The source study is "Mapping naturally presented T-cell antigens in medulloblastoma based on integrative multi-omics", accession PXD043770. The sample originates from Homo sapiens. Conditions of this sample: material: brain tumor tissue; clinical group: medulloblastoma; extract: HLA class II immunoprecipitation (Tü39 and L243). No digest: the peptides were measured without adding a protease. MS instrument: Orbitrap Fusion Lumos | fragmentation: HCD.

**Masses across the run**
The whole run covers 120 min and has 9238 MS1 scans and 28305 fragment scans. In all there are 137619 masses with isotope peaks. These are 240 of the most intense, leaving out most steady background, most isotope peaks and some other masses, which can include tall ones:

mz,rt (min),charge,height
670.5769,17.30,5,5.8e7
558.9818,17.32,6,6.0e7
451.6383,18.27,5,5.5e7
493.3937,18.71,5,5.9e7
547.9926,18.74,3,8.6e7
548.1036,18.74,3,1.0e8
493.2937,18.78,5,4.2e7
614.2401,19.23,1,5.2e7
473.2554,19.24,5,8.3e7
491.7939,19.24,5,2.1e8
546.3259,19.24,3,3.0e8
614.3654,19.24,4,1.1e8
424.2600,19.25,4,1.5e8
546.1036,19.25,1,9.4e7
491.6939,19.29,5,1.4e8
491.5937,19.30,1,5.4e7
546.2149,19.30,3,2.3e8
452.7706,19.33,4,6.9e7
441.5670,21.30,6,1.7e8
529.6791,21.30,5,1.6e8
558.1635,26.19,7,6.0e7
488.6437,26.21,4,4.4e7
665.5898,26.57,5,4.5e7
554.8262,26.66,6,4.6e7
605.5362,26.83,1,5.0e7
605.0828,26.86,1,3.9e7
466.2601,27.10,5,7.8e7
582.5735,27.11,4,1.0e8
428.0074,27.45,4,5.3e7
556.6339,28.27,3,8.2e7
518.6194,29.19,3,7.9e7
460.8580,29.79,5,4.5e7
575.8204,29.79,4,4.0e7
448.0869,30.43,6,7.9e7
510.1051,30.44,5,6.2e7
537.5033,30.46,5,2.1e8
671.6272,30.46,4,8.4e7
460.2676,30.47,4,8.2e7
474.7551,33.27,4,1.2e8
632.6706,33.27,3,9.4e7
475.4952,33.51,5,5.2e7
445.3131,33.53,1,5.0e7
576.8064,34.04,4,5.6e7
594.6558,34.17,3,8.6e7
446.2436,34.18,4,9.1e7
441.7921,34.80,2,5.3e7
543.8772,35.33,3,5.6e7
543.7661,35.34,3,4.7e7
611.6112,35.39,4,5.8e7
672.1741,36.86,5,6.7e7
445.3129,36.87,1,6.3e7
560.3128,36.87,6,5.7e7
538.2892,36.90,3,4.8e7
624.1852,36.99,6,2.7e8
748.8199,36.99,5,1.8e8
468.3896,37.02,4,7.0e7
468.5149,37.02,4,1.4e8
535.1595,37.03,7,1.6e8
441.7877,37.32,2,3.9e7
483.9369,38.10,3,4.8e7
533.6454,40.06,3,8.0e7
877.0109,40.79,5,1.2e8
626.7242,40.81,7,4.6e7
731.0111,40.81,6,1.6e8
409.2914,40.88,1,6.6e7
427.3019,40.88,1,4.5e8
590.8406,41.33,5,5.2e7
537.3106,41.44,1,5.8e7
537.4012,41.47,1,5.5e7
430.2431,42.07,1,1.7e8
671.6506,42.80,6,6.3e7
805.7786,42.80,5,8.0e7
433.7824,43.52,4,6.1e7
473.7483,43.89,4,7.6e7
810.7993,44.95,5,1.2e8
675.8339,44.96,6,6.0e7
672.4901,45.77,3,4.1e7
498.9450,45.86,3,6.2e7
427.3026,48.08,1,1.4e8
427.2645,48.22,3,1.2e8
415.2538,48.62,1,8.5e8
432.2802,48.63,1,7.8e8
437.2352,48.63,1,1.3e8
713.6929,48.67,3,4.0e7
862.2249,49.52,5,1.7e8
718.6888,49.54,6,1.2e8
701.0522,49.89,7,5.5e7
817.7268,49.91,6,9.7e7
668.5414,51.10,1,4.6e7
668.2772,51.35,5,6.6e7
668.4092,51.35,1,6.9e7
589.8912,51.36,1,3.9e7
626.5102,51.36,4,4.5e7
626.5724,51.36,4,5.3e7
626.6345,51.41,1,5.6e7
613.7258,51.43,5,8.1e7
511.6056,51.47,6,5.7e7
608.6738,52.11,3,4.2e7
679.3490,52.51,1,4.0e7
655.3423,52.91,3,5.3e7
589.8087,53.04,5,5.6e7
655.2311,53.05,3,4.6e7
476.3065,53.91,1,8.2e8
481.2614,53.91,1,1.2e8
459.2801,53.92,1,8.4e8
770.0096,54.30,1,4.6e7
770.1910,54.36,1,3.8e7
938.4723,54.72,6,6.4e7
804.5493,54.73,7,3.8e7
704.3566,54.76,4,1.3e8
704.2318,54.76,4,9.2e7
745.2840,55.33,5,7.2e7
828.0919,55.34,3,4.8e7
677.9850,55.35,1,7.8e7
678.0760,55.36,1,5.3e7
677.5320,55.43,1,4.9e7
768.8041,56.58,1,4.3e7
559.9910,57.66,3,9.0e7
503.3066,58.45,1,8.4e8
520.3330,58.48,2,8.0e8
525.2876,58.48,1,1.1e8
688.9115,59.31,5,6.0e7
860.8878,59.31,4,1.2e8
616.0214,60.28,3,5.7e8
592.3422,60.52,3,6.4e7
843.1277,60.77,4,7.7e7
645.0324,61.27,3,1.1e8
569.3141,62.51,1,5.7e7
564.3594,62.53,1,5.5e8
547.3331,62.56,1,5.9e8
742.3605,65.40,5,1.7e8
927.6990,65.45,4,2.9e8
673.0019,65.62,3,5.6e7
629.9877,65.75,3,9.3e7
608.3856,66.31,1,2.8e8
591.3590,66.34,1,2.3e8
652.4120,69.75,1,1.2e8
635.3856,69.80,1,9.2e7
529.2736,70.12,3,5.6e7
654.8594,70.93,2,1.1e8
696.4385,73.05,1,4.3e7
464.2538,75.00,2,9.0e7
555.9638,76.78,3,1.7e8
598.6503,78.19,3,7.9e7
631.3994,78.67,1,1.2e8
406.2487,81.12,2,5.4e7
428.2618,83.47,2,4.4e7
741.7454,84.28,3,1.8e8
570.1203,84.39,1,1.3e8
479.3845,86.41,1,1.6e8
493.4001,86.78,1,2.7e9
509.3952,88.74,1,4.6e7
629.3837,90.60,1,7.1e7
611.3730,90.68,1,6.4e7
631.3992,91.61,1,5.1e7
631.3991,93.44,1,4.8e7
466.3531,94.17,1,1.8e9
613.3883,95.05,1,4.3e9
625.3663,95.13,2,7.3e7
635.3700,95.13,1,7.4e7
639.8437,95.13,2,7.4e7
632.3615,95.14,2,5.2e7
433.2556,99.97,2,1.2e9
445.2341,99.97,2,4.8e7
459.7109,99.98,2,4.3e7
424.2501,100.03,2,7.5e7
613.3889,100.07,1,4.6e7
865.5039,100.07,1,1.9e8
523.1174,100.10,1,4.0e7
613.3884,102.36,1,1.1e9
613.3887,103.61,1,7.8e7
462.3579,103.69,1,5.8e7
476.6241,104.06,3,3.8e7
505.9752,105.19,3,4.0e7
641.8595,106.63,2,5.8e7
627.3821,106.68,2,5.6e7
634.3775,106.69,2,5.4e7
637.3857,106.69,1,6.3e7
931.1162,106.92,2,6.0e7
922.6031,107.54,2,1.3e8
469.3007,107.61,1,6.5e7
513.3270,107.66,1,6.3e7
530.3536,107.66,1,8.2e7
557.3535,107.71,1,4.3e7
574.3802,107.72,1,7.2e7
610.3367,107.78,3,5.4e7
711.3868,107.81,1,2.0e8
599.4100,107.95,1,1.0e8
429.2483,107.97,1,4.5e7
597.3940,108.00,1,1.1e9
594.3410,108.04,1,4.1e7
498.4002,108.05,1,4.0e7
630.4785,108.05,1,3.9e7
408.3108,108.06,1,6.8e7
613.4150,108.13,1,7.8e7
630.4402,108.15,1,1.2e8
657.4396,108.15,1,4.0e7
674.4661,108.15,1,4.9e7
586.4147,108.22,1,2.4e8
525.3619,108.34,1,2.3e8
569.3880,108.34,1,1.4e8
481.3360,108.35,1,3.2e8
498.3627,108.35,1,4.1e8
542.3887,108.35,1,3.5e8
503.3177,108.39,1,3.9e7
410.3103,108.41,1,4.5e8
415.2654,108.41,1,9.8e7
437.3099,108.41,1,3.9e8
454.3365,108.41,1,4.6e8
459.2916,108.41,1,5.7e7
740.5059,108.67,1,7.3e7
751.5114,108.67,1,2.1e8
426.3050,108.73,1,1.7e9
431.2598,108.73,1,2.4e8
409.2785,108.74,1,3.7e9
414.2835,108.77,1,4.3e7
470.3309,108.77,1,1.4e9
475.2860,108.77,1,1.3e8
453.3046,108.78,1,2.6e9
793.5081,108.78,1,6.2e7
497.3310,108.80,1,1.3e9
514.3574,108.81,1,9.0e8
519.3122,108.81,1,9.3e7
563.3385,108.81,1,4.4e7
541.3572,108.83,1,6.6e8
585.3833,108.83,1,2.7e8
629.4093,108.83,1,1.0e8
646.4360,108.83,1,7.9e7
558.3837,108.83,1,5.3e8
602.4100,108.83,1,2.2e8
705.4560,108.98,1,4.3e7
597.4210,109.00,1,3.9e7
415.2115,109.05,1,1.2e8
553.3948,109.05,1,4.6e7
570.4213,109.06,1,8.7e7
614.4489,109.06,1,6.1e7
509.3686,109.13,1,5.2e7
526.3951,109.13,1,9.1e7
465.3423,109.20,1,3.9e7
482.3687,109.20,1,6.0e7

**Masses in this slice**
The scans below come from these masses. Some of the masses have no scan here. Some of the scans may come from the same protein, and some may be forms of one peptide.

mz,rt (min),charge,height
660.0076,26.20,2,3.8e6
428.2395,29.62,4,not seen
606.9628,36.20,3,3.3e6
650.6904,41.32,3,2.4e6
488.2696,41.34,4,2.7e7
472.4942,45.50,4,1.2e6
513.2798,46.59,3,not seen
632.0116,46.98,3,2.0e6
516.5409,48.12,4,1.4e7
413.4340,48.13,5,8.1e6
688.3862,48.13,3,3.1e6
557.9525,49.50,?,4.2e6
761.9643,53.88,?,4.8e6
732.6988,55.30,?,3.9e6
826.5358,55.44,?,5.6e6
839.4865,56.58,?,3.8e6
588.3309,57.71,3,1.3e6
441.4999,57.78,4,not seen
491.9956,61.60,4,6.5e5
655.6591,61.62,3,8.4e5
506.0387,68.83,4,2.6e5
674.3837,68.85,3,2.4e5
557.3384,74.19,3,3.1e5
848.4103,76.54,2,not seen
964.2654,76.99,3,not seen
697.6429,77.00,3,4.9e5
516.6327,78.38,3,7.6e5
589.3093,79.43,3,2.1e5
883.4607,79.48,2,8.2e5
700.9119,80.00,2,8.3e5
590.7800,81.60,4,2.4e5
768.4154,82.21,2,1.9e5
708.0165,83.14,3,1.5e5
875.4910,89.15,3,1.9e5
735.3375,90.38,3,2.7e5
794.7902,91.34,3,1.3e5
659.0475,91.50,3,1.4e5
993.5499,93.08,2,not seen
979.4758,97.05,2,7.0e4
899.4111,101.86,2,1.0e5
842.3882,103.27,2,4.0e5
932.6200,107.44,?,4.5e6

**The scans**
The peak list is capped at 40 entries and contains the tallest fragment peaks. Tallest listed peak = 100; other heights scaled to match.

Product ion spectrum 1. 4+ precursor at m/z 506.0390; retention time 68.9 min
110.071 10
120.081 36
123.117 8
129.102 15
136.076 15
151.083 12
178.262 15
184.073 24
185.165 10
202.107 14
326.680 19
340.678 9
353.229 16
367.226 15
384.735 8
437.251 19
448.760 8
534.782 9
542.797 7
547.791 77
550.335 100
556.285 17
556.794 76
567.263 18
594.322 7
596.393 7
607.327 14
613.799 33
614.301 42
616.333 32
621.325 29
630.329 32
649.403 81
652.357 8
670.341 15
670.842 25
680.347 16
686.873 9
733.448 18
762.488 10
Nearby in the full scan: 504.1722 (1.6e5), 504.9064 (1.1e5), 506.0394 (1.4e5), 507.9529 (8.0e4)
Peaks accounted for: 437.251 is y3; 550.335 is y4; 649.403 is y5; 762.488 is y6; 596.393 is b5; 733.448 is b6; 367.226 is b6(2+); 448.760 is b7(2+); 556.794 is b9(2+); 630.329 is b10(2+); 686.873 is b11(2+); 547.791 is b9-H2O(2+); 621.325 is b10-H2O(2+); 185.165 is a2; 110.071 is H immonium; 120.081 is F immonium; 136.076 is Y immonium
Putative IDs:
1. IVRNLHYDTFLVIRYV (prob. 99%)
From: VIP36-like protein (LMAN2L, Q9H0V9)

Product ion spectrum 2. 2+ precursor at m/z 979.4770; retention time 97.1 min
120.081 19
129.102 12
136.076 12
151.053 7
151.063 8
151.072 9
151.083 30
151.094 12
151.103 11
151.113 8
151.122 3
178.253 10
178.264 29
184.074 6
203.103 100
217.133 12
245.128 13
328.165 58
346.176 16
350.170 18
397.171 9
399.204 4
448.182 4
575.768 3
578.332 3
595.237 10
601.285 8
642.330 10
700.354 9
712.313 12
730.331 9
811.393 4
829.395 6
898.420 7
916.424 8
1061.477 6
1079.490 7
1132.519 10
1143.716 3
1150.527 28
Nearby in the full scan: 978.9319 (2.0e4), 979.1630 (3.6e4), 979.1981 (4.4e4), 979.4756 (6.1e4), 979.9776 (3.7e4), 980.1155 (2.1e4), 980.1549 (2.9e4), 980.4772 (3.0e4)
Peaks accounted for: 203.103 is y2; 350.170 is y3; 730.331 is b7; 829.395 is b8; 916.424 is b9; 1079.490 is b10; 1150.527 is b11; 397.171 is b4-H2O; 712.313 is b7-H2O; 898.420 is b9-H2O; 1061.477 is b10-H2O; 1132.519 is b11-H2O; 217.133 is internal PF-CO; 245.128 is internal PF; 328.165 is internal PFT-H2O; 346.176 is internal PFT; 601.285 is internal PTSSEV; 120.081 is F immonium; 136.076 is Y immonium
Putative IDs:
1. EPTSSEVVSYAPFTLFPS (prob. 90%)
From: Glutathione synthetase (GSS, P48637)

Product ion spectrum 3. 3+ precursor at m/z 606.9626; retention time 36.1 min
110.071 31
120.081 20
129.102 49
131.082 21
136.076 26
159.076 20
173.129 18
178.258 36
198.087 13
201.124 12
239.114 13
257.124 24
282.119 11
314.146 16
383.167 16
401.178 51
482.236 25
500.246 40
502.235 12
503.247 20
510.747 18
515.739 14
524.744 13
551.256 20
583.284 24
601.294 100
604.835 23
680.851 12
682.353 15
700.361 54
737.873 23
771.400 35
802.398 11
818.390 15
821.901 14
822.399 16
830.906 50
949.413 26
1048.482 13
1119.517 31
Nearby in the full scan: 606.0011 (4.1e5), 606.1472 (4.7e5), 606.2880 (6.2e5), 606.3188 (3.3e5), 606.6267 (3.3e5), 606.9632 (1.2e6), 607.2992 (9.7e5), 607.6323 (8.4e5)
Peaks accounted for: 257.124 is y2; 314.146 is y3; 401.178 is y4; 500.246 is y5; 601.294 is y6; 700.361 is y7; 771.400 is y8; 680.851 is y13(2+); 737.873 is y14(2+); 802.398 is y15(2+); 830.906 is y16(2+); 159.076 is b2; 949.413 is b9; 1048.482 is b10; 524.744 is b10(2+); 1119.517 is b11; 239.114 is y2-H2O; 383.167 is y4-H2O; 482.236 is y5-H2O; 583.284 is y6-H2O; 682.353 is y7-H2O; 821.901 is y16-H2O(2+); 822.399 is y16-NH3(2+); 198.087 is b3-H2O; 515.739 is b10-H2O(2+); 551.256 is b11-H2O(2+); 131.082 is a2; 173.129 is internal VT-CO; 201.124 is internal VT; 282.119 is internal SGH; 110.071 is H immonium; 136.076 is Y immonium
Putative IDs:
1. GTGENYRGNVAVTVSGHT (prob. 99%)
From: Plasminogen (PLG, P00747)

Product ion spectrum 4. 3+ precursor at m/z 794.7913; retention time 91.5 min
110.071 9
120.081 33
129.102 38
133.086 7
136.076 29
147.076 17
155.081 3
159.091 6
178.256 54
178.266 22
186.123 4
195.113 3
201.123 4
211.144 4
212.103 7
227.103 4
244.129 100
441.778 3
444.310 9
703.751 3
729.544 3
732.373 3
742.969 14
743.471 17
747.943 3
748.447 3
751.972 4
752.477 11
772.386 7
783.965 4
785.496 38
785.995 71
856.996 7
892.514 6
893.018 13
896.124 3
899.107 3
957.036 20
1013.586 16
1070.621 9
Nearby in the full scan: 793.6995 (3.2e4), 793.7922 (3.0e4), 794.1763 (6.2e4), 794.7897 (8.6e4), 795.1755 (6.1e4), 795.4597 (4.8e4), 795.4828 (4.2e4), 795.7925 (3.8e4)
Peaks accounted for: 147.076 is y1; 244.129 is y2; 752.477 is b7; 747.943 is b13(2+); 856.996 is b15(2+); 892.514 is b16(2+); 957.036 is b17(2+); 1013.586 is b18(2+); 227.103 is y2-NH3; 120.081 is F immonium; 159.091 is W immonium; 748.447 is b13(2+) 13C
Putative IDs:
1. [+42.0106]-AGRKLALKTIDWVAFAEIIPQ (prob. 90%)
From: ATP synthase peripheral stalk subunit d, mitochondrial (ATP5PD, O75947)

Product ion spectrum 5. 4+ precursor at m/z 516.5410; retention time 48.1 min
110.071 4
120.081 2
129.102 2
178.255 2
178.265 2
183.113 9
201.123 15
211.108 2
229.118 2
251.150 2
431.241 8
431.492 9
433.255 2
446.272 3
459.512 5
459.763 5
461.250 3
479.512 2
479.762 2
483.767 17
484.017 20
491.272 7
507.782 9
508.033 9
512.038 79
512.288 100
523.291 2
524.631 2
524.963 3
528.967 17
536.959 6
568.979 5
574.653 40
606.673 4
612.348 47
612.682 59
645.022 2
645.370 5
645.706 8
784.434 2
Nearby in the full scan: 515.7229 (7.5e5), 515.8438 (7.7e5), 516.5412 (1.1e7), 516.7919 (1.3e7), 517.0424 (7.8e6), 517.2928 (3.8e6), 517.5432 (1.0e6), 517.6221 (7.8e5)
Peaks accounted for: 446.272 is y4; 491.272 is y11(3+); 528.967 is y12(3+); 574.653 is y13(3+); 431.241 is y13(4+); 612.348 is y14(3+); 459.512 is y14(4+); 645.370 is y15(3+); 229.118 is b2; 784.434 is y12-NH3(2+); 211.108 is b2-H2O; 461.250 is b4-H2O; 201.123 is a2; 512.038 is precursor-H2O(4+); 512.288 is precursor-NH3(4+); 251.150 is internal LH; 433.255 is internal LRY; 110.071 is H immonium; 431.492 is y13(4+) 13C; 459.763 is y14(4+) 13C; 612.682 is y14(3+) 13C; 645.706 is y15(3+) 13C
Putative IDs:
1. EVLHLLRYRNWHARSL (prob. 90%)
From: Calsyntenin-1 (CLSTN1, O94985)

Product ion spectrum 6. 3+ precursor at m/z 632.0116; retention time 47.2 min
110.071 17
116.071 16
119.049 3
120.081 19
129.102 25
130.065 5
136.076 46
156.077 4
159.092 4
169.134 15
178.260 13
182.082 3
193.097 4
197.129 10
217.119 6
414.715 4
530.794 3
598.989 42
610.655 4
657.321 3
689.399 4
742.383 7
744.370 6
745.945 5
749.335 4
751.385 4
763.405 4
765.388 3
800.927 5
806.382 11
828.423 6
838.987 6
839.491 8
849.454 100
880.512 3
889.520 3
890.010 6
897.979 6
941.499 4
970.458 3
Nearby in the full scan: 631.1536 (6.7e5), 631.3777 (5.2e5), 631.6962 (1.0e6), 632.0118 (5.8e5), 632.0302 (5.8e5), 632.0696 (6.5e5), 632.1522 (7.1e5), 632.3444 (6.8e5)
Peaks accounted for: 744.370 is y7; 970.458 is y9; 751.385 is y13(2+); 800.927 is y14(2+); 849.454 is y15(2+); 897.979 is y16(2+); 598.989 is y16(3+); 197.129 is b2; 742.383 is y13-H2O(2+); 169.134 is a2; 136.076 is Y immonium
Putative IDs:
1. VPPVIRVYPESQAREPG (prob. 90%)
From: Follistatin-related protein 5 (FSTL5, Q8N475)

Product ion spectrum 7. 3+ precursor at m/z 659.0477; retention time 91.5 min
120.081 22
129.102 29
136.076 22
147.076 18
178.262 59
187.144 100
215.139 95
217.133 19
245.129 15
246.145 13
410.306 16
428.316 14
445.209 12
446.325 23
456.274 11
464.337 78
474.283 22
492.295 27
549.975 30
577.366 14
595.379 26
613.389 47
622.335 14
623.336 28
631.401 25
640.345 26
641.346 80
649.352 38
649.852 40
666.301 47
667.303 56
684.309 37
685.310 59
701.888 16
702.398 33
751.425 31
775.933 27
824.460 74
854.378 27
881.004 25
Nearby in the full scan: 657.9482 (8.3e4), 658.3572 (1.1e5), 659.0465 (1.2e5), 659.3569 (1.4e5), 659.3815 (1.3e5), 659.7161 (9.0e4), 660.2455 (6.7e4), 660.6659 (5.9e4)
Peaks accounted for: 147.076 is y1; 246.145 is y2; 702.398 is y13(2+); 775.933 is y14(2+); 824.460 is y15(2+); 549.975 is y15(3+); 881.004 is y16(2+); 215.139 is b2; 187.144 is a2; 445.209 is internal PFAE; 120.081 is F immonium
Putative IDs:
1. TLLPFAEAEAFLKKAVVQ (prob. 90%)
From: MAP7 domain-containing protein 1 (MAP7D1, Q3KQU3)

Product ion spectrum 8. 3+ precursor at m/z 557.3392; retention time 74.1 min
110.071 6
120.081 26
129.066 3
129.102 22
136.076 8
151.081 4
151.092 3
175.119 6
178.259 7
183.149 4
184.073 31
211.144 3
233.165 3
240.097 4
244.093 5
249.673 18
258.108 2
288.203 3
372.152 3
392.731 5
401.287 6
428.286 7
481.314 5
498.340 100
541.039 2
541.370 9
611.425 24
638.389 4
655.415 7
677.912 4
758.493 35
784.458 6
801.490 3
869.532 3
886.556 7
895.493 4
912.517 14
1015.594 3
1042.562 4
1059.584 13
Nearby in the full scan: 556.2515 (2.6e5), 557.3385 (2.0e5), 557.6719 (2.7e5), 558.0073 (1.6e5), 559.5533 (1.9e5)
Peaks accounted for: 175.119 is y1; 288.203 is y2; 401.287 is y3; 498.340 is y4; 249.673 is y4(2+); 611.425 is y5; 758.493 is y6; 886.556 is y7; 1015.594 is y8; 428.286 is b4; 541.370 is b5; 655.415 is b6; 784.458 is b7; 392.731 is b7(2+); 912.517 is b8; 1059.584 is b9; 481.314 is y4-NH3; 869.532 is y7-NH3; 211.144 is b2-NH3; 638.389 is b6-NH3; 895.493 is b8-NH3; 1042.562 is b9-NH3; 240.097 is internal EQ-H2O; 244.093 is internal NE; 258.108 is internal EQ; 372.152 is internal NEQ; 120.081 is F immonium
Putative IDs:
1. KVSLLNEQFLPLIR (prob. 99%)
From: HEAT repeat-containing protein 1 (HEATR1, Q9H583)

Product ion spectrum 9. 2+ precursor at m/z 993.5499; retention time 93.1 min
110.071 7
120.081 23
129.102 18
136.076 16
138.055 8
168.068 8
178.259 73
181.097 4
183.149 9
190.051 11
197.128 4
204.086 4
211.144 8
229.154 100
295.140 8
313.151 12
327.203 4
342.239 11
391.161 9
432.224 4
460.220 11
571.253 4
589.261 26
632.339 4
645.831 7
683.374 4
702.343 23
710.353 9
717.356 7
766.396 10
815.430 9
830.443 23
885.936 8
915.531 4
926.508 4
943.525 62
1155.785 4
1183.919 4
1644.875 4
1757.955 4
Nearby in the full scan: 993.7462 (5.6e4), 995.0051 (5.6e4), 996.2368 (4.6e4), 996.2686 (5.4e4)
Peaks accounted for: 229.154 is y2; 342.239 is y3; 211.144 is b2; 683.374 is b6; 830.443 is b7; 943.525 is b8; 766.396 is b13(2+); 1644.875 is b14; 1757.955 is b15; 926.508 is b8-NH3; 183.149 is a2; 915.531 is a8; 295.140 is internal PTN-H2O; 313.151 is internal PTN; 327.203 is internal PTK; 391.161 is internal NEF; 460.220 is internal PTNF; 589.261 is internal PTNFE; 702.343 is internal PTNFEI; 717.356 is internal PTKNEF; 120.081 is F immonium
Putative IDs:
1. LPTKNEFIPTNFEILPL (prob. 90%)
From: Insulin-degrading enzyme (IDE, P14735)

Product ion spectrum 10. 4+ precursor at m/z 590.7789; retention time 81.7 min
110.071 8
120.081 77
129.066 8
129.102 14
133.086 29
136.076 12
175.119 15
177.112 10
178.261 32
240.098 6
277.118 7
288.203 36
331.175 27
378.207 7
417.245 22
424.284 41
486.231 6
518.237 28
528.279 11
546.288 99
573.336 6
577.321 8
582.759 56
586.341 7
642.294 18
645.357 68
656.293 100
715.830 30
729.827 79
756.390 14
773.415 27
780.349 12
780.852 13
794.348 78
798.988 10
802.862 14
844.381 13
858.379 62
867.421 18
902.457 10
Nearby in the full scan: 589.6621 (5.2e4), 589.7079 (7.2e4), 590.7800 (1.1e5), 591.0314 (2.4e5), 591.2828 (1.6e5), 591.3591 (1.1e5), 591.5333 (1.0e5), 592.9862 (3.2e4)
Peaks accounted for: 175.119 is y1; 288.203 is y2; 417.245 is y3; 546.288 is y4; 645.357 is y5; 773.415 is y6; 902.457 is y7; 486.231 is b4; 518.237 is b8(2+); 582.759 is b9(2+); 656.293 is b10(2+); 729.827 is b11(2+); 794.348 is b12(2+); 858.379 is b13(2+); 528.279 is y4-H2O; 756.390 is y6-NH3; 378.207 is y6-H2O(2+); 277.118 is internal EF; 120.081 is F immonium
Putative IDs:
1. VDRDRFMDEFFEQVEEIR (prob. 99%)
From: Syntaxin-1A (STX1A, Q16623)

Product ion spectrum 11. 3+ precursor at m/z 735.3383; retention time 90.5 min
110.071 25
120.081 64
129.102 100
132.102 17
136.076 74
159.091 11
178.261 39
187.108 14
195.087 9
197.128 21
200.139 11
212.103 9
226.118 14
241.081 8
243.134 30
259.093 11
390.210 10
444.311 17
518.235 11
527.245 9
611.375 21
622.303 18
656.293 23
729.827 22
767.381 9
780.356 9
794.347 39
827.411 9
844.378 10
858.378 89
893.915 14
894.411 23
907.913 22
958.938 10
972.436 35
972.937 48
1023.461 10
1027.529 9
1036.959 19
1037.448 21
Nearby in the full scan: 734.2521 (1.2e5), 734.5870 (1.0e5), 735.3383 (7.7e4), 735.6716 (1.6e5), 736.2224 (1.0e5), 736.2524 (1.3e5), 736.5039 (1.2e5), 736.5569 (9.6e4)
Compared with scan 10, the neutral mass is about 156.09 Da lighter. The peaks in common include that scan's b8(2+), b10(2+), b11(2+), b12(2+) and b13(2+).
Peaks accounted for: 132.102 is y1; 518.235 is b8(2+); 656.293 is b10(2+); 729.827 is b11(2+); 794.347 is b12(2+); 858.378 is b13(2+); 907.913 is b14(2+); 972.436 is b15(2+); 1036.959 is b16(2+); 243.134 is y2-H2O; 1023.461 is y8-NH3; 187.108 is a2; 241.081 is internal EE-H2O; 259.093 is internal EE; 120.081 is F immonium; 972.937 is b15(2+) 13C
Putative IDs:
1. VDRDRFMDEFFEQVEEI (prob. 99%)
From: Syntaxin-1A (STX1A, Q16623)

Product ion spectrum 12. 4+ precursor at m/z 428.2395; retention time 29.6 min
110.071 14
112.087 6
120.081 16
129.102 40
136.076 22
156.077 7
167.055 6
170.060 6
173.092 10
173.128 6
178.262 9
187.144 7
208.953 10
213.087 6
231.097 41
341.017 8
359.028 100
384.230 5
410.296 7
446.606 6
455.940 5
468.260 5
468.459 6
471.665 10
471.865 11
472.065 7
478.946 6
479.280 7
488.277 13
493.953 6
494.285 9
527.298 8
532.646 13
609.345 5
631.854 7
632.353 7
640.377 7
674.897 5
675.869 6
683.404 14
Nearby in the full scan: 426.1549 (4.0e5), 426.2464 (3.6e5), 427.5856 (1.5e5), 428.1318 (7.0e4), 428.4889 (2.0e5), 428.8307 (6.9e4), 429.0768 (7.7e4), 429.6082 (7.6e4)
Peaks accounted for: 231.097 is y2; 683.404 is b11(2+); 455.940 is b11(3+); 493.953 is b12(3+); 213.087 is y2-H2O; 674.897 is b11-NH3(2+); 112.087 is R-NH3 immonium; 120.081 is F immonium; 136.076 is Y immonium; 494.285 is b12(3+) 13C
Putative IDs:
1. FRLKSYKNKSLNPD (prob. 60%)
2. none of these (prob. 40%)
From: Importin subunit alpha-5 (KPNA1, P52294), if the peptide is right

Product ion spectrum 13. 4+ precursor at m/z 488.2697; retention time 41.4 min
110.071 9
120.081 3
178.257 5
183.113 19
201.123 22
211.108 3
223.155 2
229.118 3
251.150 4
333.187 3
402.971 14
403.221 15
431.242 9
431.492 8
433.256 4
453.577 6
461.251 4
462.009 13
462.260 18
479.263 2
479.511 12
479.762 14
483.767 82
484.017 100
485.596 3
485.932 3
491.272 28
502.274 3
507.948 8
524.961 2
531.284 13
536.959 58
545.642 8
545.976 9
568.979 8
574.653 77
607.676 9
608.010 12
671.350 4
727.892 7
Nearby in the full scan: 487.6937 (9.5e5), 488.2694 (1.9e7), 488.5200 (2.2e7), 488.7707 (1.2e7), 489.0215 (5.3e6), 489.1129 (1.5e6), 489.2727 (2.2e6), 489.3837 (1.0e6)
Relative to scan 5, the neutral mass is about 113.09 Da lighter. Shared peaks include scan 5's b2. Moved by the same mass, divided by the ion's charge: scan 5's y4 to 333.187 (y3 here), y11(3+) to 453.577 (y10(3+) here), y12(3+) to 491.272 (y11(3+) here), y13(3+) to 536.959 (y12(3+) here), y13(4+) to 402.971 (y12(4+) here).
Peaks accounted for: 333.187 is y3; 453.577 is y10(3+); 491.272 is y11(3+); 536.959 is y12(3+); 402.971 is y12(4+); 574.653 is y13(3+); 431.242 is y13(4+); 607.676 is y14(3+); 229.118 is b2; 479.263 is b4; 671.350 is y10-NH3(2+); 727.892 is y11-NH3(2+); 211.108 is b2-H2O; 461.251 is b4-H2O; 201.123 is a2; 483.767 is precursor-H2O(4+); 484.017 is precursor-NH3(4+); 223.155 is internal LH-CO; 251.150 is internal LH; 433.256 is internal LRY; 110.071 is H immonium; 403.221 is y12(4+) 13C; 431.492 is y13(4+) 13C; 608.010 is y14(3+) 13C
Putative IDs:
1. EVLHLLRYRNWHARS (prob. 90%)
From: Calsyntenin-1 (CLSTN1, O94985)

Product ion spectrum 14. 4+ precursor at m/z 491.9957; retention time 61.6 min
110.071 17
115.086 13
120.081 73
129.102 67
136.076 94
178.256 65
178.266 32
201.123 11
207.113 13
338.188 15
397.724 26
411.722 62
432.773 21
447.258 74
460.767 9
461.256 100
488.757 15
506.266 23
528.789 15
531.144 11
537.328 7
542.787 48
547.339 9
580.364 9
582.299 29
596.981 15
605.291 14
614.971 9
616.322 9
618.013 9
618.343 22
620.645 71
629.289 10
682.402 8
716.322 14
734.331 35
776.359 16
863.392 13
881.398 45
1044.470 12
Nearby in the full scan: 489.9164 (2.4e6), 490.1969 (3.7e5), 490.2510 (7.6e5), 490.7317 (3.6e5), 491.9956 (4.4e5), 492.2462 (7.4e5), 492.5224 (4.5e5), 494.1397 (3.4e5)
Peaks accounted for: 605.291 is y5; 734.331 is y6; 881.398 is y7; 1044.470 is y8; 338.188 is b6(2+); 411.722 is b7(2+); 461.256 is b8(2+); 542.787 is b9(2+); 616.322 is b10(2+); 506.266 is b12(3+); 582.299 is b14(3+); 620.645 is b15(3+); 716.322 is y6-H2O; 863.392 is y7-H2O; 120.081 is F immonium; 136.076 is Y immonium
Putative IDs:
1. RSRGFAFVYFERIDDS (prob. 99%)
From: Transformer-2 protein homolog alpha (TRA2A, Q13595)

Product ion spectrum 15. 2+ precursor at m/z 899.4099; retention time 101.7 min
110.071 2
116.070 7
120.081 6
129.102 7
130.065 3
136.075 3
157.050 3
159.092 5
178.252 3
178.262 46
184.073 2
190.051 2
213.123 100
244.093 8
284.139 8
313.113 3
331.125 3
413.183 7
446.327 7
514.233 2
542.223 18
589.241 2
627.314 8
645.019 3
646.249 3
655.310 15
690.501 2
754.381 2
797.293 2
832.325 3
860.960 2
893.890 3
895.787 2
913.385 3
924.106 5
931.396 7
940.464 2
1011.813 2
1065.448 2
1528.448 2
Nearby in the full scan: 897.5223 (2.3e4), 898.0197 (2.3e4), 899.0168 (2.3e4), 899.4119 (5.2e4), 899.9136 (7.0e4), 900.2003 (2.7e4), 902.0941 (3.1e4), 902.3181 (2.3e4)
Peaks accounted for: 116.070 is y1; 213.123 is y2; 244.093 is b2; 331.125 is b3; 646.249 is b5; 832.325 is b6; 931.396 is b7; 313.113 is b3-H2O; 913.385 is b7-H2O; 284.139 is internal PW; 413.183 is internal PWE; 542.223 is internal PWEE; 589.241 is internal SWEW; 655.310 is internal PWEEL; 159.092 is W immonium
Putative IDs:
1. NESWEWVPWEELPP (prob. 99%)
From: Nucleotide triphosphate diphosphatase NUDT15 (NUDT15, Q9NV35)

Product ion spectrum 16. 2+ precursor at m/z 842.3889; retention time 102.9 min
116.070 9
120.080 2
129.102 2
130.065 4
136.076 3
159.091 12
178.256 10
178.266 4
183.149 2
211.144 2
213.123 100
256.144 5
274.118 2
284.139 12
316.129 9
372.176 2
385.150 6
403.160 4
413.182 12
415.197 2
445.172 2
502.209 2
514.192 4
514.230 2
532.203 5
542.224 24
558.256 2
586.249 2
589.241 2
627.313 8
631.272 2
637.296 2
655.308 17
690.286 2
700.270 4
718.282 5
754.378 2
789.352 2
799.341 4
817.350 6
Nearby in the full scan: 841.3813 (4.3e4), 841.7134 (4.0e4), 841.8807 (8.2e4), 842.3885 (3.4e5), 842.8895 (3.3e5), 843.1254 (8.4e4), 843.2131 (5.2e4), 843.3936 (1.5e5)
Relative to scan 15, this peptide measures about 114.04 Da lighter. Recurring here: that scan's y1 and y2. Moved by the same mass: scan 15's b5 to 532.203 (b4 here), b6 to 718.282 (b5 here), b7 to 817.350 (b6 here).
Peaks accounted for: 116.070 is y1; 213.123 is y2; 403.160 is b3; 532.203 is b4; 718.282 is b5; 817.350 is b6; 385.150 is b3-H2O; 514.192 is b4-H2O; 700.270 is b5-H2O; 799.341 is b6-H2O; 690.286 is a5; 789.352 is a6; 183.149 is internal LP-CO; 211.144 is internal LP; 256.144 is internal PW-CO; 274.118 is internal SW; 284.139 is internal PW; 316.129 is internal WE; 372.176 is internal EEL; 413.182 is internal PWE; 415.197 is internal EWV; 445.172 is internal WEE; 502.209 is internal WEW; 542.224 is internal PWEE; 558.256 is internal WEEL; 589.241 is internal SWEW; 655.308 is internal PWEEL; 159.091 is W immonium
Putative IDs:
1. ESWEWVPWEELPP (prob. 99%)
From: Nucleotide triphosphate diphosphatase NUDT15 (NUDT15, Q9NV35)

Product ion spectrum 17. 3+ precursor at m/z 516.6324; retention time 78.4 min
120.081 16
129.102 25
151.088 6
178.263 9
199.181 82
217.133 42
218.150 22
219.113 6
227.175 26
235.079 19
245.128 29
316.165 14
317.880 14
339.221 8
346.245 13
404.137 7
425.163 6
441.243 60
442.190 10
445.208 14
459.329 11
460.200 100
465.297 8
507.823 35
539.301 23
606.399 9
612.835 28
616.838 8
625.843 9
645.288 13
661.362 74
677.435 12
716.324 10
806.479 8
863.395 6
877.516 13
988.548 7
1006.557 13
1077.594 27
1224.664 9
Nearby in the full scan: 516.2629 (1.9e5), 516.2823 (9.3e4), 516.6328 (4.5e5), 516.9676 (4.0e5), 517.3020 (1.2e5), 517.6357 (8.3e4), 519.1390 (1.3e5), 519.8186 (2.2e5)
Peaks accounted for: 218.150 is y2; 346.245 is y3; 459.329 is y4; 606.399 is y5; 677.435 is y6; 339.221 is y6(2+); 806.479 is y7; 877.516 is y8; 1006.557 is y9; 1077.594 is y10; 539.301 is y10(2+); 1224.664 is y11; 612.835 is y11(2+); 661.362 is y12(2+); 441.243 is y12(3+); 227.175 is b2; 988.548 is y9-H2O; 199.181 is a2; 217.133 is internal PF-CO; 219.113 is internal FA; 245.128 is internal PF; 316.165 is internal PFA; 445.208 is internal PFAE; 645.288 is internal PFAEAE; 120.081 is F immonium
Putative IDs:
1. LLPFAEAEAFLKKA (prob. 99%)
From: MAP7 domain-containing protein 1 (MAP7D1, Q3KQU3)

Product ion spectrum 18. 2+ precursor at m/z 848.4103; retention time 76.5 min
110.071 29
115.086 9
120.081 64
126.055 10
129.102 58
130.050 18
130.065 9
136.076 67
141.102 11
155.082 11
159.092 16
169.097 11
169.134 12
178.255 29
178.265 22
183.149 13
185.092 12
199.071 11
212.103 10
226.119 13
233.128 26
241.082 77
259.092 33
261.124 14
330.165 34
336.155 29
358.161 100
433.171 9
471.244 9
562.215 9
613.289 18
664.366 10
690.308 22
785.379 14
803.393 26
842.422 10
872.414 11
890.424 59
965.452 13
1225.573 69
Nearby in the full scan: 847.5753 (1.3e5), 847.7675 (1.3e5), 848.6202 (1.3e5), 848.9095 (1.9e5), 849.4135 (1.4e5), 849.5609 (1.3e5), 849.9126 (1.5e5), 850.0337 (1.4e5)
Peaks accounted for: 336.155 is y3; 664.366 is y6; 965.452 is y9; 1225.573 is y11; 613.289 is y11(2+); 130.050 is b1; 259.092 is b2; 358.161 is b3; 471.244 is b4; 890.424 is y8-H2O; 241.082 is b2-H2O; 330.165 is a3; 185.092 is internal SP; 233.128 is internal PY-CO; 261.124 is internal PY; 433.171 is internal PYGD; 562.215 is internal PYGDE; 690.308 is internal PYGDEK; 136.076 is Y immonium
Putative IDs:
1. [+42.0106]-SEVLPYGDEKLSPYG (prob. 99%)
From: Calcium/calmodulin-dependent protein kinase II inhibitor 1 (CAMK2N1, Q7Z7J9)

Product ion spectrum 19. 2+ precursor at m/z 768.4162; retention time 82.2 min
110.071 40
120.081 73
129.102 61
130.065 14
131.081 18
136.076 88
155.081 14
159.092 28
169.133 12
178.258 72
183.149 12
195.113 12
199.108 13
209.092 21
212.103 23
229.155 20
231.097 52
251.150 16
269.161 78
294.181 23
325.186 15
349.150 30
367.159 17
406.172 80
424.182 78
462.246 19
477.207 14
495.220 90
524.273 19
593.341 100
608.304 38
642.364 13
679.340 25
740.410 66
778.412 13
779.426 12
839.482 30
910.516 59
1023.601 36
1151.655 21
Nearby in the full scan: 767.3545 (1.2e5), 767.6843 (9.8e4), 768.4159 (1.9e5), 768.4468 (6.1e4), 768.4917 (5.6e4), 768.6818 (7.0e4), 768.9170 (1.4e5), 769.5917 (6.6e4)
Peaks accounted for: 269.161 is y2; 593.341 is y5; 740.410 is y6; 839.482 is y7; 910.516 is y8; 1023.601 is y9; 1151.655 is y11; 251.150 is y2-H2O; 209.092 is b2-H2O; 367.159 is b4-H2O; 424.182 is b5-H2O; 495.220 is b6-H2O; 608.304 is b7-H2O; 679.340 is b8-H2O; 778.412 is b9-H2O; 199.108 is a2; 155.081 is internal PG; 212.103 is internal PN; 325.186 is internal PNI; 462.246 is internal PNIH; 110.071 is H immonium; 120.081 is F immonium
Putative IDs:
1. EPGTGALAVFPNIHL (prob. 99%)
From: Calsyntenin-1 (CLSTN1, O94985)

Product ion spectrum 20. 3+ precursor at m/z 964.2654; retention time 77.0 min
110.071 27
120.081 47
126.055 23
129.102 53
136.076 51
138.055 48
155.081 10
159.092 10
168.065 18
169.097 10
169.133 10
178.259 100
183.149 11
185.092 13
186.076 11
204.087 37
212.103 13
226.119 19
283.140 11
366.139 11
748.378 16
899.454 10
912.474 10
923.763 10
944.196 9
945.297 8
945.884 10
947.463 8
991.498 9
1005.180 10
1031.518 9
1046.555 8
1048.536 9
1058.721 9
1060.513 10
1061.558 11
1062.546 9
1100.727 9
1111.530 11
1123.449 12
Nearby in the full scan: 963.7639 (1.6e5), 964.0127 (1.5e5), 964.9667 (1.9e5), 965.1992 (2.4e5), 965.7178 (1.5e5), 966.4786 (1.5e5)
Peaks accounted for: no ion series assigned
Putative IDs: no peptide assigned

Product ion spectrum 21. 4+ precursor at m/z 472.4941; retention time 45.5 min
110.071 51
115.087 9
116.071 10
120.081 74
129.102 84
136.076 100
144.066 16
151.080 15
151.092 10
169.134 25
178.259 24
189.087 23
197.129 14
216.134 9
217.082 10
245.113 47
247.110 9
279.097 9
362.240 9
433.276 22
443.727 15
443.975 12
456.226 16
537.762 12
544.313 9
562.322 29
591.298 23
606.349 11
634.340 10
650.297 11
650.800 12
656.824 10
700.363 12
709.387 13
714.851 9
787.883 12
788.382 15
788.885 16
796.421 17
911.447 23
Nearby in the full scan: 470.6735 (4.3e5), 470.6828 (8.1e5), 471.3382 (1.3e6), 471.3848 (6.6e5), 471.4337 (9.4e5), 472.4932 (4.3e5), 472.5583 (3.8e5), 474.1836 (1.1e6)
Peaks accounted for: 362.240 is y3; 433.276 is y4; 562.322 is y5; 709.387 is y6; 796.421 is y7; 911.447 is y8; 456.226 is y8(2+); 537.762 is y9(2+); 217.082 is b2; 700.363 is b6; 129.102 is y1-H2O; 544.313 is y5-H2O; 189.087 is a2; 216.134 is internal SK; 279.097 is internal YD; 120.081 is F immonium; 136.076 is Y immonium
Putative IDs:
1. DTQKINLYDSFEASKK (prob. 99%)
From: Glutamate receptor ionotropic, kainate 2 (GRIK2, Q13002)

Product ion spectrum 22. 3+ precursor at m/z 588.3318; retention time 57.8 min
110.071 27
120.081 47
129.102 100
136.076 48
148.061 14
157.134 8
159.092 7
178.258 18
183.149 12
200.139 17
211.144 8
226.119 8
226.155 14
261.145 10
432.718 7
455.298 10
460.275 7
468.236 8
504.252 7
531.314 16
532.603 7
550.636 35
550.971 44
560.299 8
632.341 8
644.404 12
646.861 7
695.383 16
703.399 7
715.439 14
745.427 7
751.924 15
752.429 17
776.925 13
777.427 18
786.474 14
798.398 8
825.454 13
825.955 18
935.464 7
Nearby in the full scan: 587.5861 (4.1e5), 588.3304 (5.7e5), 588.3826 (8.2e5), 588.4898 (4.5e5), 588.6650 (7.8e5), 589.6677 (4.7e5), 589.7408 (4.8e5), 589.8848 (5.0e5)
Peaks accounted for: 148.061 is y1; 261.145 is y2; 460.275 is y4; 531.314 is y5; 644.404 is y6; 715.439 is y7; 786.474 is y8; 776.925 is y14(2+); 825.454 is y15(2+); 550.636 is y15(3+); 211.144 is b2; 745.427 is b6; 560.299 is b10(2+); 751.924 is b14(2+); 183.149 is a2; 632.341 is internal PKDYK; 136.076 is Y immonium; 550.971 is y15(3+) 13C; 752.429 is b14(2+) 13C; 777.427 is y14(2+) 13C; 825.955 is y15(2+) 13C
Putative IDs:
1. IPKDYKTMAALAKAIE (prob. 99%)
From: cAMP-dependent protein kinase type I-alpha regulatory subunit (PRKAR1A, P10644)

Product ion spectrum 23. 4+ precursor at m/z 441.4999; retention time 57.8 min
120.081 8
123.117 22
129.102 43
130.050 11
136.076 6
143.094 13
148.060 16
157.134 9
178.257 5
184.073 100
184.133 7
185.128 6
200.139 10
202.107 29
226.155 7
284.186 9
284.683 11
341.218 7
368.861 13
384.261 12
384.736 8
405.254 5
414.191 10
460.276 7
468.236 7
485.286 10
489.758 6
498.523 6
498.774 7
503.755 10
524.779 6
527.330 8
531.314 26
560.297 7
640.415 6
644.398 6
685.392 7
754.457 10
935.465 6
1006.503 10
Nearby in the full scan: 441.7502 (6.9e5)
The same neutral mass as scan 22, at another charge and at about the same time. Shared peaks include that scan's b10(2+), y1, y4, y5 and y6.
Peaks accounted for: 148.060 is y1; 460.276 is y4; 531.314 is y5; 644.398 is y6; 524.779 is b9(2+); 560.297 is b10(2+); 130.050 is y1-H2O; 384.736 is y8-H2O(2+); 136.076 is Y immonium
Putative IDs:
1. IPKDYKTMAALAKAIE (prob. 90%)
From: cAMP-dependent protein kinase type I-alpha regulatory subunit (PRKAR1A, P10644)

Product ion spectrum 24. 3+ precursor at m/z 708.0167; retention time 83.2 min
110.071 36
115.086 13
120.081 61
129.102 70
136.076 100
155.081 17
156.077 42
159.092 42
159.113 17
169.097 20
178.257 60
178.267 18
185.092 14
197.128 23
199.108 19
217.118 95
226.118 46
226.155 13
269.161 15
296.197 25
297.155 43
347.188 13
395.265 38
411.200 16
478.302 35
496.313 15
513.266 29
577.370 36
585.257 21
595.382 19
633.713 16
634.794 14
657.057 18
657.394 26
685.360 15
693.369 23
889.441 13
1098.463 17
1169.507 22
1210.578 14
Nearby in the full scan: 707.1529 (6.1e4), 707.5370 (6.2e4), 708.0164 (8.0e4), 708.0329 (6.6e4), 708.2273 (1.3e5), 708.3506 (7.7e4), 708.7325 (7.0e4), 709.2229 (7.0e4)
Peaks accounted for: 217.118 is y2; 513.266 is y6; 185.092 is b2; 1098.463 is b11; 1169.507 is b12; 199.108 is y2-H2O; 226.118 is internal PGA; 297.155 is internal PAGA; 120.081 is F immonium; 136.076 is Y immonium
Putative IDs:
1. SPGATGSFTYEAVELVPAGAPT (prob. 60%)
2. none of these (prob. 40%)
From: Phosphatidylinositol-3,5-bisphosphate 3-phosphatase MTMR14 (MTMR14, Q8NCE2), if the peptide is right

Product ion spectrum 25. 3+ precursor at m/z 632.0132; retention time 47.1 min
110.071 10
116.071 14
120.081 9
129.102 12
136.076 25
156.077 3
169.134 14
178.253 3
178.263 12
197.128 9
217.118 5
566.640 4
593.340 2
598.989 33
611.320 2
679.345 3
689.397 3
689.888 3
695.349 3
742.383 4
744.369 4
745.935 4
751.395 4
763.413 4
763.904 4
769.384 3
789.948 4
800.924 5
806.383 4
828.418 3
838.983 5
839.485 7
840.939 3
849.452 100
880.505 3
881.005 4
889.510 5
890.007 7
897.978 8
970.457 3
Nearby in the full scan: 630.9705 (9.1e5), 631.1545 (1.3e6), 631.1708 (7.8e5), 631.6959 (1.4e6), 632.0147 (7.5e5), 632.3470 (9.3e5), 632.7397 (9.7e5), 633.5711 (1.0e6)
The same precursor as scan 6 and at about the same time. Recurring here: scan 6's b2, y7, y9, y13(2+), y14(2+), y15(2+), y16(2+) and y16(3+).
Peaks accounted for: 744.369 is y7; 970.457 is y9; 751.395 is y13(2+); 800.924 is y14(2+); 849.452 is y15(2+); 566.640 is y15(3+); 897.978 is y16(2+); 598.989 is y16(3+); 197.128 is b2; 742.383 is y13-H2O(2+); 840.939 is y15-NH3(2+); 169.134 is a2; 136.076 is Y immonium
Putative IDs:
1. VPPVIRVYPESQAREPG (prob. 90%)
From: Follistatin-related protein 5 (FSTL5, Q8N475)

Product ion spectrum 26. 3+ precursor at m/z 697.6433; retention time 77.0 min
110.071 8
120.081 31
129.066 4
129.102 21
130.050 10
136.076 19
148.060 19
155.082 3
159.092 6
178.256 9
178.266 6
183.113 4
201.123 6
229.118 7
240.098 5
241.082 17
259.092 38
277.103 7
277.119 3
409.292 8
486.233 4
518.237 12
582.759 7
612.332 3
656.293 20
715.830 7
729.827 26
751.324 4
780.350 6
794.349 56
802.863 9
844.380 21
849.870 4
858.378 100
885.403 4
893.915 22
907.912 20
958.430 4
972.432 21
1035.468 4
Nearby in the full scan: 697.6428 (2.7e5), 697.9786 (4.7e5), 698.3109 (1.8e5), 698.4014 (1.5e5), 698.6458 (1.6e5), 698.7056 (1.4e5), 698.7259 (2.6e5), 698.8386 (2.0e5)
Relative to scan 11, this peptide measures about 113.09 Da lighter. Shared peaks include that scan's b8(2+), b10(2+), b11(2+), b12(2+), b13(2+), b14(2+) and b15(2+).
Peaks accounted for: 148.060 is y1; 277.103 is y2; 486.233 is b4; 1035.468 is b8; 518.237 is b8(2+); 582.759 is b9(2+); 656.293 is b10(2+); 729.827 is b11(2+); 794.349 is b12(2+); 858.378 is b13(2+); 907.912 is b14(2+); 972.432 is b15(2+); 130.050 is y1-H2O; 259.092 is y2-H2O; 849.870 is b13-NH3(2+); 201.123 is internal VE-CO; 229.118 is internal VE; 277.119 is internal EF; 120.081 is F immonium
Putative IDs:
1. VDRDRFMDEFFEQVEE (prob. 99%)
From: Syntaxin-1A (STX1A, Q16623)

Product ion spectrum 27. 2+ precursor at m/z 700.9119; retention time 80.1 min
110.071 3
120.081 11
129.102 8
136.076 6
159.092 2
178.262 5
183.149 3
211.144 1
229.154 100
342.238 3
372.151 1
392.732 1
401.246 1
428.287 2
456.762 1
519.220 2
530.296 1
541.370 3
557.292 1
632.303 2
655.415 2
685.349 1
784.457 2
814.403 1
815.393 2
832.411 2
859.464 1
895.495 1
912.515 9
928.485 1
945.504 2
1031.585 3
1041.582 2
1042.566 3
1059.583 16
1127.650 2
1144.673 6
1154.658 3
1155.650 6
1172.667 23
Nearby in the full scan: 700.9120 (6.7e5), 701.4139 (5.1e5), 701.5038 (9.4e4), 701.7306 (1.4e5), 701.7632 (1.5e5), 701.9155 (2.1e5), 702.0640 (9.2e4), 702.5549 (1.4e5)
Against scan 8, this peptide measures about 269.19 Da lighter. Recurring here: scan 8's b4, b5, b6, b7, b7(2+), b8 and b9. Shifted by that mass: scan 8's y4 to 229.154 (y2 here), y5 to 342.238 (y3 here).
Peaks accounted for: 229.154 is y2; 342.238 is y3; 428.287 is b4; 541.370 is b5; 655.415 is b6; 784.457 is b7; 392.732 is b7(2+); 912.515 is b8; 456.762 is b8(2+); 1059.583 is b9; 530.296 is b9(2+); 1172.667 is b10; 211.144 is b2-NH3; 895.495 is b8-NH3; 1041.582 is b9-H2O; 1042.566 is b9-NH3; 1154.658 is b10-H2O; 1155.650 is b10-NH3; 1031.585 is a9; 1144.673 is a10; 372.151 is internal NEQ; 519.220 is internal NEQF; 120.081 is F immonium
Putative IDs:
1. KVSLLNEQFLPL (prob. 99%)
From: HEAT repeat-containing protein 1 (HEATR1, Q9H583)

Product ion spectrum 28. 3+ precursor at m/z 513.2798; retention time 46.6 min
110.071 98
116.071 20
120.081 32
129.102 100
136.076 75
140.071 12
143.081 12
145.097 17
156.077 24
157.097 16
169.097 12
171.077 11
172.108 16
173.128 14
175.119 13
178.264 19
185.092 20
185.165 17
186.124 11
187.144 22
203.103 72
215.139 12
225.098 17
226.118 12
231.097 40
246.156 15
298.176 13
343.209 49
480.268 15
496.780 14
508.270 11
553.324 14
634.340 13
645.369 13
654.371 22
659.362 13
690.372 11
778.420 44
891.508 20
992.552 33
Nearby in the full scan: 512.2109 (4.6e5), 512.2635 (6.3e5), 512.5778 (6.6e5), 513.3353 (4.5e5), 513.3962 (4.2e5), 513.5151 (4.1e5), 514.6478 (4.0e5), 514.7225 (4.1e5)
Peaks accounted for: 778.420 is y6; 891.508 is y7; 992.552 is y8; 496.780 is y8(2+); 553.324 is y9(2+); 654.371 is y11(2+); 231.097 is b2; 116.071 is y2-NH3(2+); 645.369 is y11-H2O(2+); 203.103 is a2
Putative IDs:
1. TETTITISWRTKT (prob. 90%)
From: Fibronectin (FN1, P02751)

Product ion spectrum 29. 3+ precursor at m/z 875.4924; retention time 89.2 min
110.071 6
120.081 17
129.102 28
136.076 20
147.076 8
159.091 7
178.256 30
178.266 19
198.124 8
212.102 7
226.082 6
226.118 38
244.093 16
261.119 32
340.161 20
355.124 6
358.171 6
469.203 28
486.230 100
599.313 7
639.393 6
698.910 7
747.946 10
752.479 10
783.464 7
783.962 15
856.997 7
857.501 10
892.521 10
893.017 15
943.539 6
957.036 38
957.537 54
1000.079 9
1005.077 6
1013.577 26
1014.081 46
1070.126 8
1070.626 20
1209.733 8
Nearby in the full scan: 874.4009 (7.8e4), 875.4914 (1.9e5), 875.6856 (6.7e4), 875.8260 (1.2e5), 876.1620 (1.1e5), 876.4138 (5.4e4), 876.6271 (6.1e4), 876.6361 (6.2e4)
Against scan 4, the neutral mass is about 242.10 Da heavier. The peaks in common include scan 4's b7, b13(2+), b15(2+), b16(2+), b17(2+), b18(2+) and y1. Shifted by that mass: that scan's y2 to 486.230 (y4 here).
Peaks accounted for: 147.076 is y1; 261.119 is y2; 486.230 is y4; 599.313 is y5; 639.393 is b6; 752.479 is b7; 1209.733 is b11; 747.946 is b13(2+); 783.464 is b14(2+); 856.997 is b15(2+); 892.521 is b16(2+); 957.036 is b17(2+); 1013.577 is b18(2+); 1070.126 is b19(2+); 244.093 is y2-NH3; 469.203 is y4-NH3; 198.124 is internal PQ-CO; 226.118 is internal PQ; 340.161 is internal PQN; 120.081 is F immonium; 159.091 is W immonium; 857.501 is b15(2+) 13C; 893.017 is b16(2+) 13C; 957.537 is b17(2+) 13C; 1014.081 is b18(2+) 13C
Putative IDs:
1. [+42.0106]-AGRKLALKTIDWVAFAEIIPQNQ (prob. 95%)
2. AGRK[+42.0106]LALKTIDWVAFAEIIPQNQ (prob. 5%)
From: ATP synthase peripheral stalk subunit d, mitochondrial (ATP5PD, O75947)

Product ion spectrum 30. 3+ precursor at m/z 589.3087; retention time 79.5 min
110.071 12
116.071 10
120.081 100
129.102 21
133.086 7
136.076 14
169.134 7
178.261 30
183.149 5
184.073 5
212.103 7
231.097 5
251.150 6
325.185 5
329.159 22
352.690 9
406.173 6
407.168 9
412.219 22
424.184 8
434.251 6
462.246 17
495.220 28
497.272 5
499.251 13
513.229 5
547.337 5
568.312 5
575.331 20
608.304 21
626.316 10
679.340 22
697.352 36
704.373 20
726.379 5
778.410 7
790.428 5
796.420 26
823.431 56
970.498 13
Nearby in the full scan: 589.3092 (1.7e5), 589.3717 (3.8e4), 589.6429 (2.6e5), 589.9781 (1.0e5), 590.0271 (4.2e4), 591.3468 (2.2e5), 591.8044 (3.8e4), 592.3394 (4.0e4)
Compared with scan 19, the neutral mass is about 230.09 Da heavier. Moved by the same mass: scan 19's y2 to 499.251 (y4 here), y5 to 823.431 (y7 here), y6 to 970.498 (y8 here).
Peaks accounted for: 499.251 is y4; 726.379 is y6; 823.431 is y7; 412.219 is y7(2+); 970.498 is y8; 513.229 is b6; 626.316 is b7; 697.352 is b8; 796.420 is b9; 231.097 is y2-H2O; 424.184 is b5-H2O; 495.220 is b6-H2O; 608.304 is b7-H2O; 679.340 is b8-H2O; 778.410 is b9-H2O; 212.103 is internal PN; 251.150 is internal IH; 325.185 is internal PNI; 462.246 is internal PNIH; 497.272 is internal PGTGAL; 575.331 is internal PNIHL; 704.373 is internal PNIHLE; 110.071 is H immonium; 120.081 is F immonium
Putative IDs:
1. EPGTGALAVFPNIHLET (prob. 90%)
From: Calsyntenin-1 (CLSTN1, O94985)

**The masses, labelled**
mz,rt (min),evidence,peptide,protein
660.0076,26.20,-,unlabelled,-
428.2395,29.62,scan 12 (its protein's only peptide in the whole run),FRLKSYKNKSLNPD (uncertain),"KPNA1, if the peptide is right (rests on one peptide)"
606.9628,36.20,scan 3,GTGENYRGNVAVTVSGHT,PLG
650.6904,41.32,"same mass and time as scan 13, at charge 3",EVLHLLRYRNWHARS,CLSTN1
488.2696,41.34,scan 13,EVLHLLRYRNWHARS,CLSTN1
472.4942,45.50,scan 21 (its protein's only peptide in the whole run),DTQKINLYDSFEASKK,GRIK2 (rests on one peptide)
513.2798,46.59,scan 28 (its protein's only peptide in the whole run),TETTITISWRTKT,FN1 (rests on one peptide)
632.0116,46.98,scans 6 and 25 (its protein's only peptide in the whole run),VPPVIRVYPESQAREPG,FSTL5 (rests on one peptide)
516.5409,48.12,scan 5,EVLHLLRYRNWHARSL,CLSTN1
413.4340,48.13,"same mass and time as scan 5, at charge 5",EVLHLLRYRNWHARSL,CLSTN1
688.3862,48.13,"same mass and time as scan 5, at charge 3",EVLHLLRYRNWHARSL,CLSTN1
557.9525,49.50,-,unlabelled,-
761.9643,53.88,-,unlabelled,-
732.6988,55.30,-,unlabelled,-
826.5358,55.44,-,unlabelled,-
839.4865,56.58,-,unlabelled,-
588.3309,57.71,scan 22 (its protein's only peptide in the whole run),IPKDYKTMAALAKAIE,PRKAR1A (rests on one peptide)
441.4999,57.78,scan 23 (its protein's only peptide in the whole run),IPKDYKTMAALAKAIE,PRKAR1A (rests on one peptide)
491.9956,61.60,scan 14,RSRGFAFVYFERIDDS,TRA2A
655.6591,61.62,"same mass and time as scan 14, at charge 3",RSRGFAFVYFERIDDS,TRA2A
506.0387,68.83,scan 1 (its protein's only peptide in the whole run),IVRNLHYDTFLVIRYV,LMAN2L (rests on one peptide)
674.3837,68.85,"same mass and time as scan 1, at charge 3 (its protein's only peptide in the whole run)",IVRNLHYDTFLVIRYV,LMAN2L (rests on one peptide)
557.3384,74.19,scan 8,KVSLLNEQFLPLIR,HEATR1
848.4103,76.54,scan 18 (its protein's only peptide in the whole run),[+42.0106]-SEVLPYGDEKLSPYG,CAMK2N1 (rests on one peptide)
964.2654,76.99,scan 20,unlabelled,-
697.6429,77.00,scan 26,VDRDRFMDEFFEQVEE,STX1A
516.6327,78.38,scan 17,LLPFAEAEAFLKKA,MAP7D1
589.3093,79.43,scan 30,EPGTGALAVFPNIHLET,CLSTN1
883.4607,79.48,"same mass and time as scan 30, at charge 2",EPGTGALAVFPNIHLET,CLSTN1
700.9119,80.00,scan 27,KVSLLNEQFLPL,HEATR1
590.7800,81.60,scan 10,VDRDRFMDEFFEQVEEIR,STX1A
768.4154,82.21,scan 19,EPGTGALAVFPNIHL,CLSTN1
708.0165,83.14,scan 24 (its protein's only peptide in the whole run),SPGATGSFTYEAVELVPAGAPT (uncertain),"MTMR14, if the peptide is right (rests on one peptide)"
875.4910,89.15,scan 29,[+42.0106]-AGRKLALKTIDWVAFAEIIPQNQ (site uncertain),ATP5PD
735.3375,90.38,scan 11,VDRDRFMDEFFEQVEEI,STX1A
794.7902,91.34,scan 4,[+42.0106]-AGRKLALKTIDWVAFAEIIPQ,ATP5PD
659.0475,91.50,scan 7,TLLPFAEAEAFLKKAVVQ,MAP7D1
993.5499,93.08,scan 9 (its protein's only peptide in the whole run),LPTKNEFIPTNFEILPL,IDE (rests on one peptide)
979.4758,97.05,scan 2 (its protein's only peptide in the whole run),EPTSSEVVSYAPFTLFPS,GSS (rests on one peptide)
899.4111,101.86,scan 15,NESWEWVPWEELPP,NUDT15
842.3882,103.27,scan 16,ESWEWVPWEELPP,NUDT15
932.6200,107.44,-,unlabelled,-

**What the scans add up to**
- Scans 4 and 29: 2 peptides of ATP synthase peripheral stalk subunit d, mitochondrial (ATP5PD, O75947). These scans cover residues 2-24 of its 161 residues.
- Scans 5, 13, 19 and 30: 4 peptides of Calsyntenin-1 (CLSTN1, O94985). These scans cover residues 275-291 and 770-785 of its 981 residues.
- Scans 7 and 17: 2 peptides of MAP7 domain-containing protein 1 (MAP7D1, Q3KQU3). These scans cover residues 816-833 of its 841 residues.
- Scans 8 and 27: 2 peptides of HEAT repeat-containing protein 1 (HEATR1, Q9H583). These scans cover residues 417-430 of its 2144 residues.
- Scans 10, 11 and 26: 3 peptides of Syntaxin-1A (STX1A, Q16623). These scans cover residues 24-41 of its 288 residues.
- Scans 15 and 16: 2 peptides of Nucleotide triphosphate diphosphatase NUDT15 (NUDT15, Q9NV35). These scans cover residues 117-130 of its 164 residues.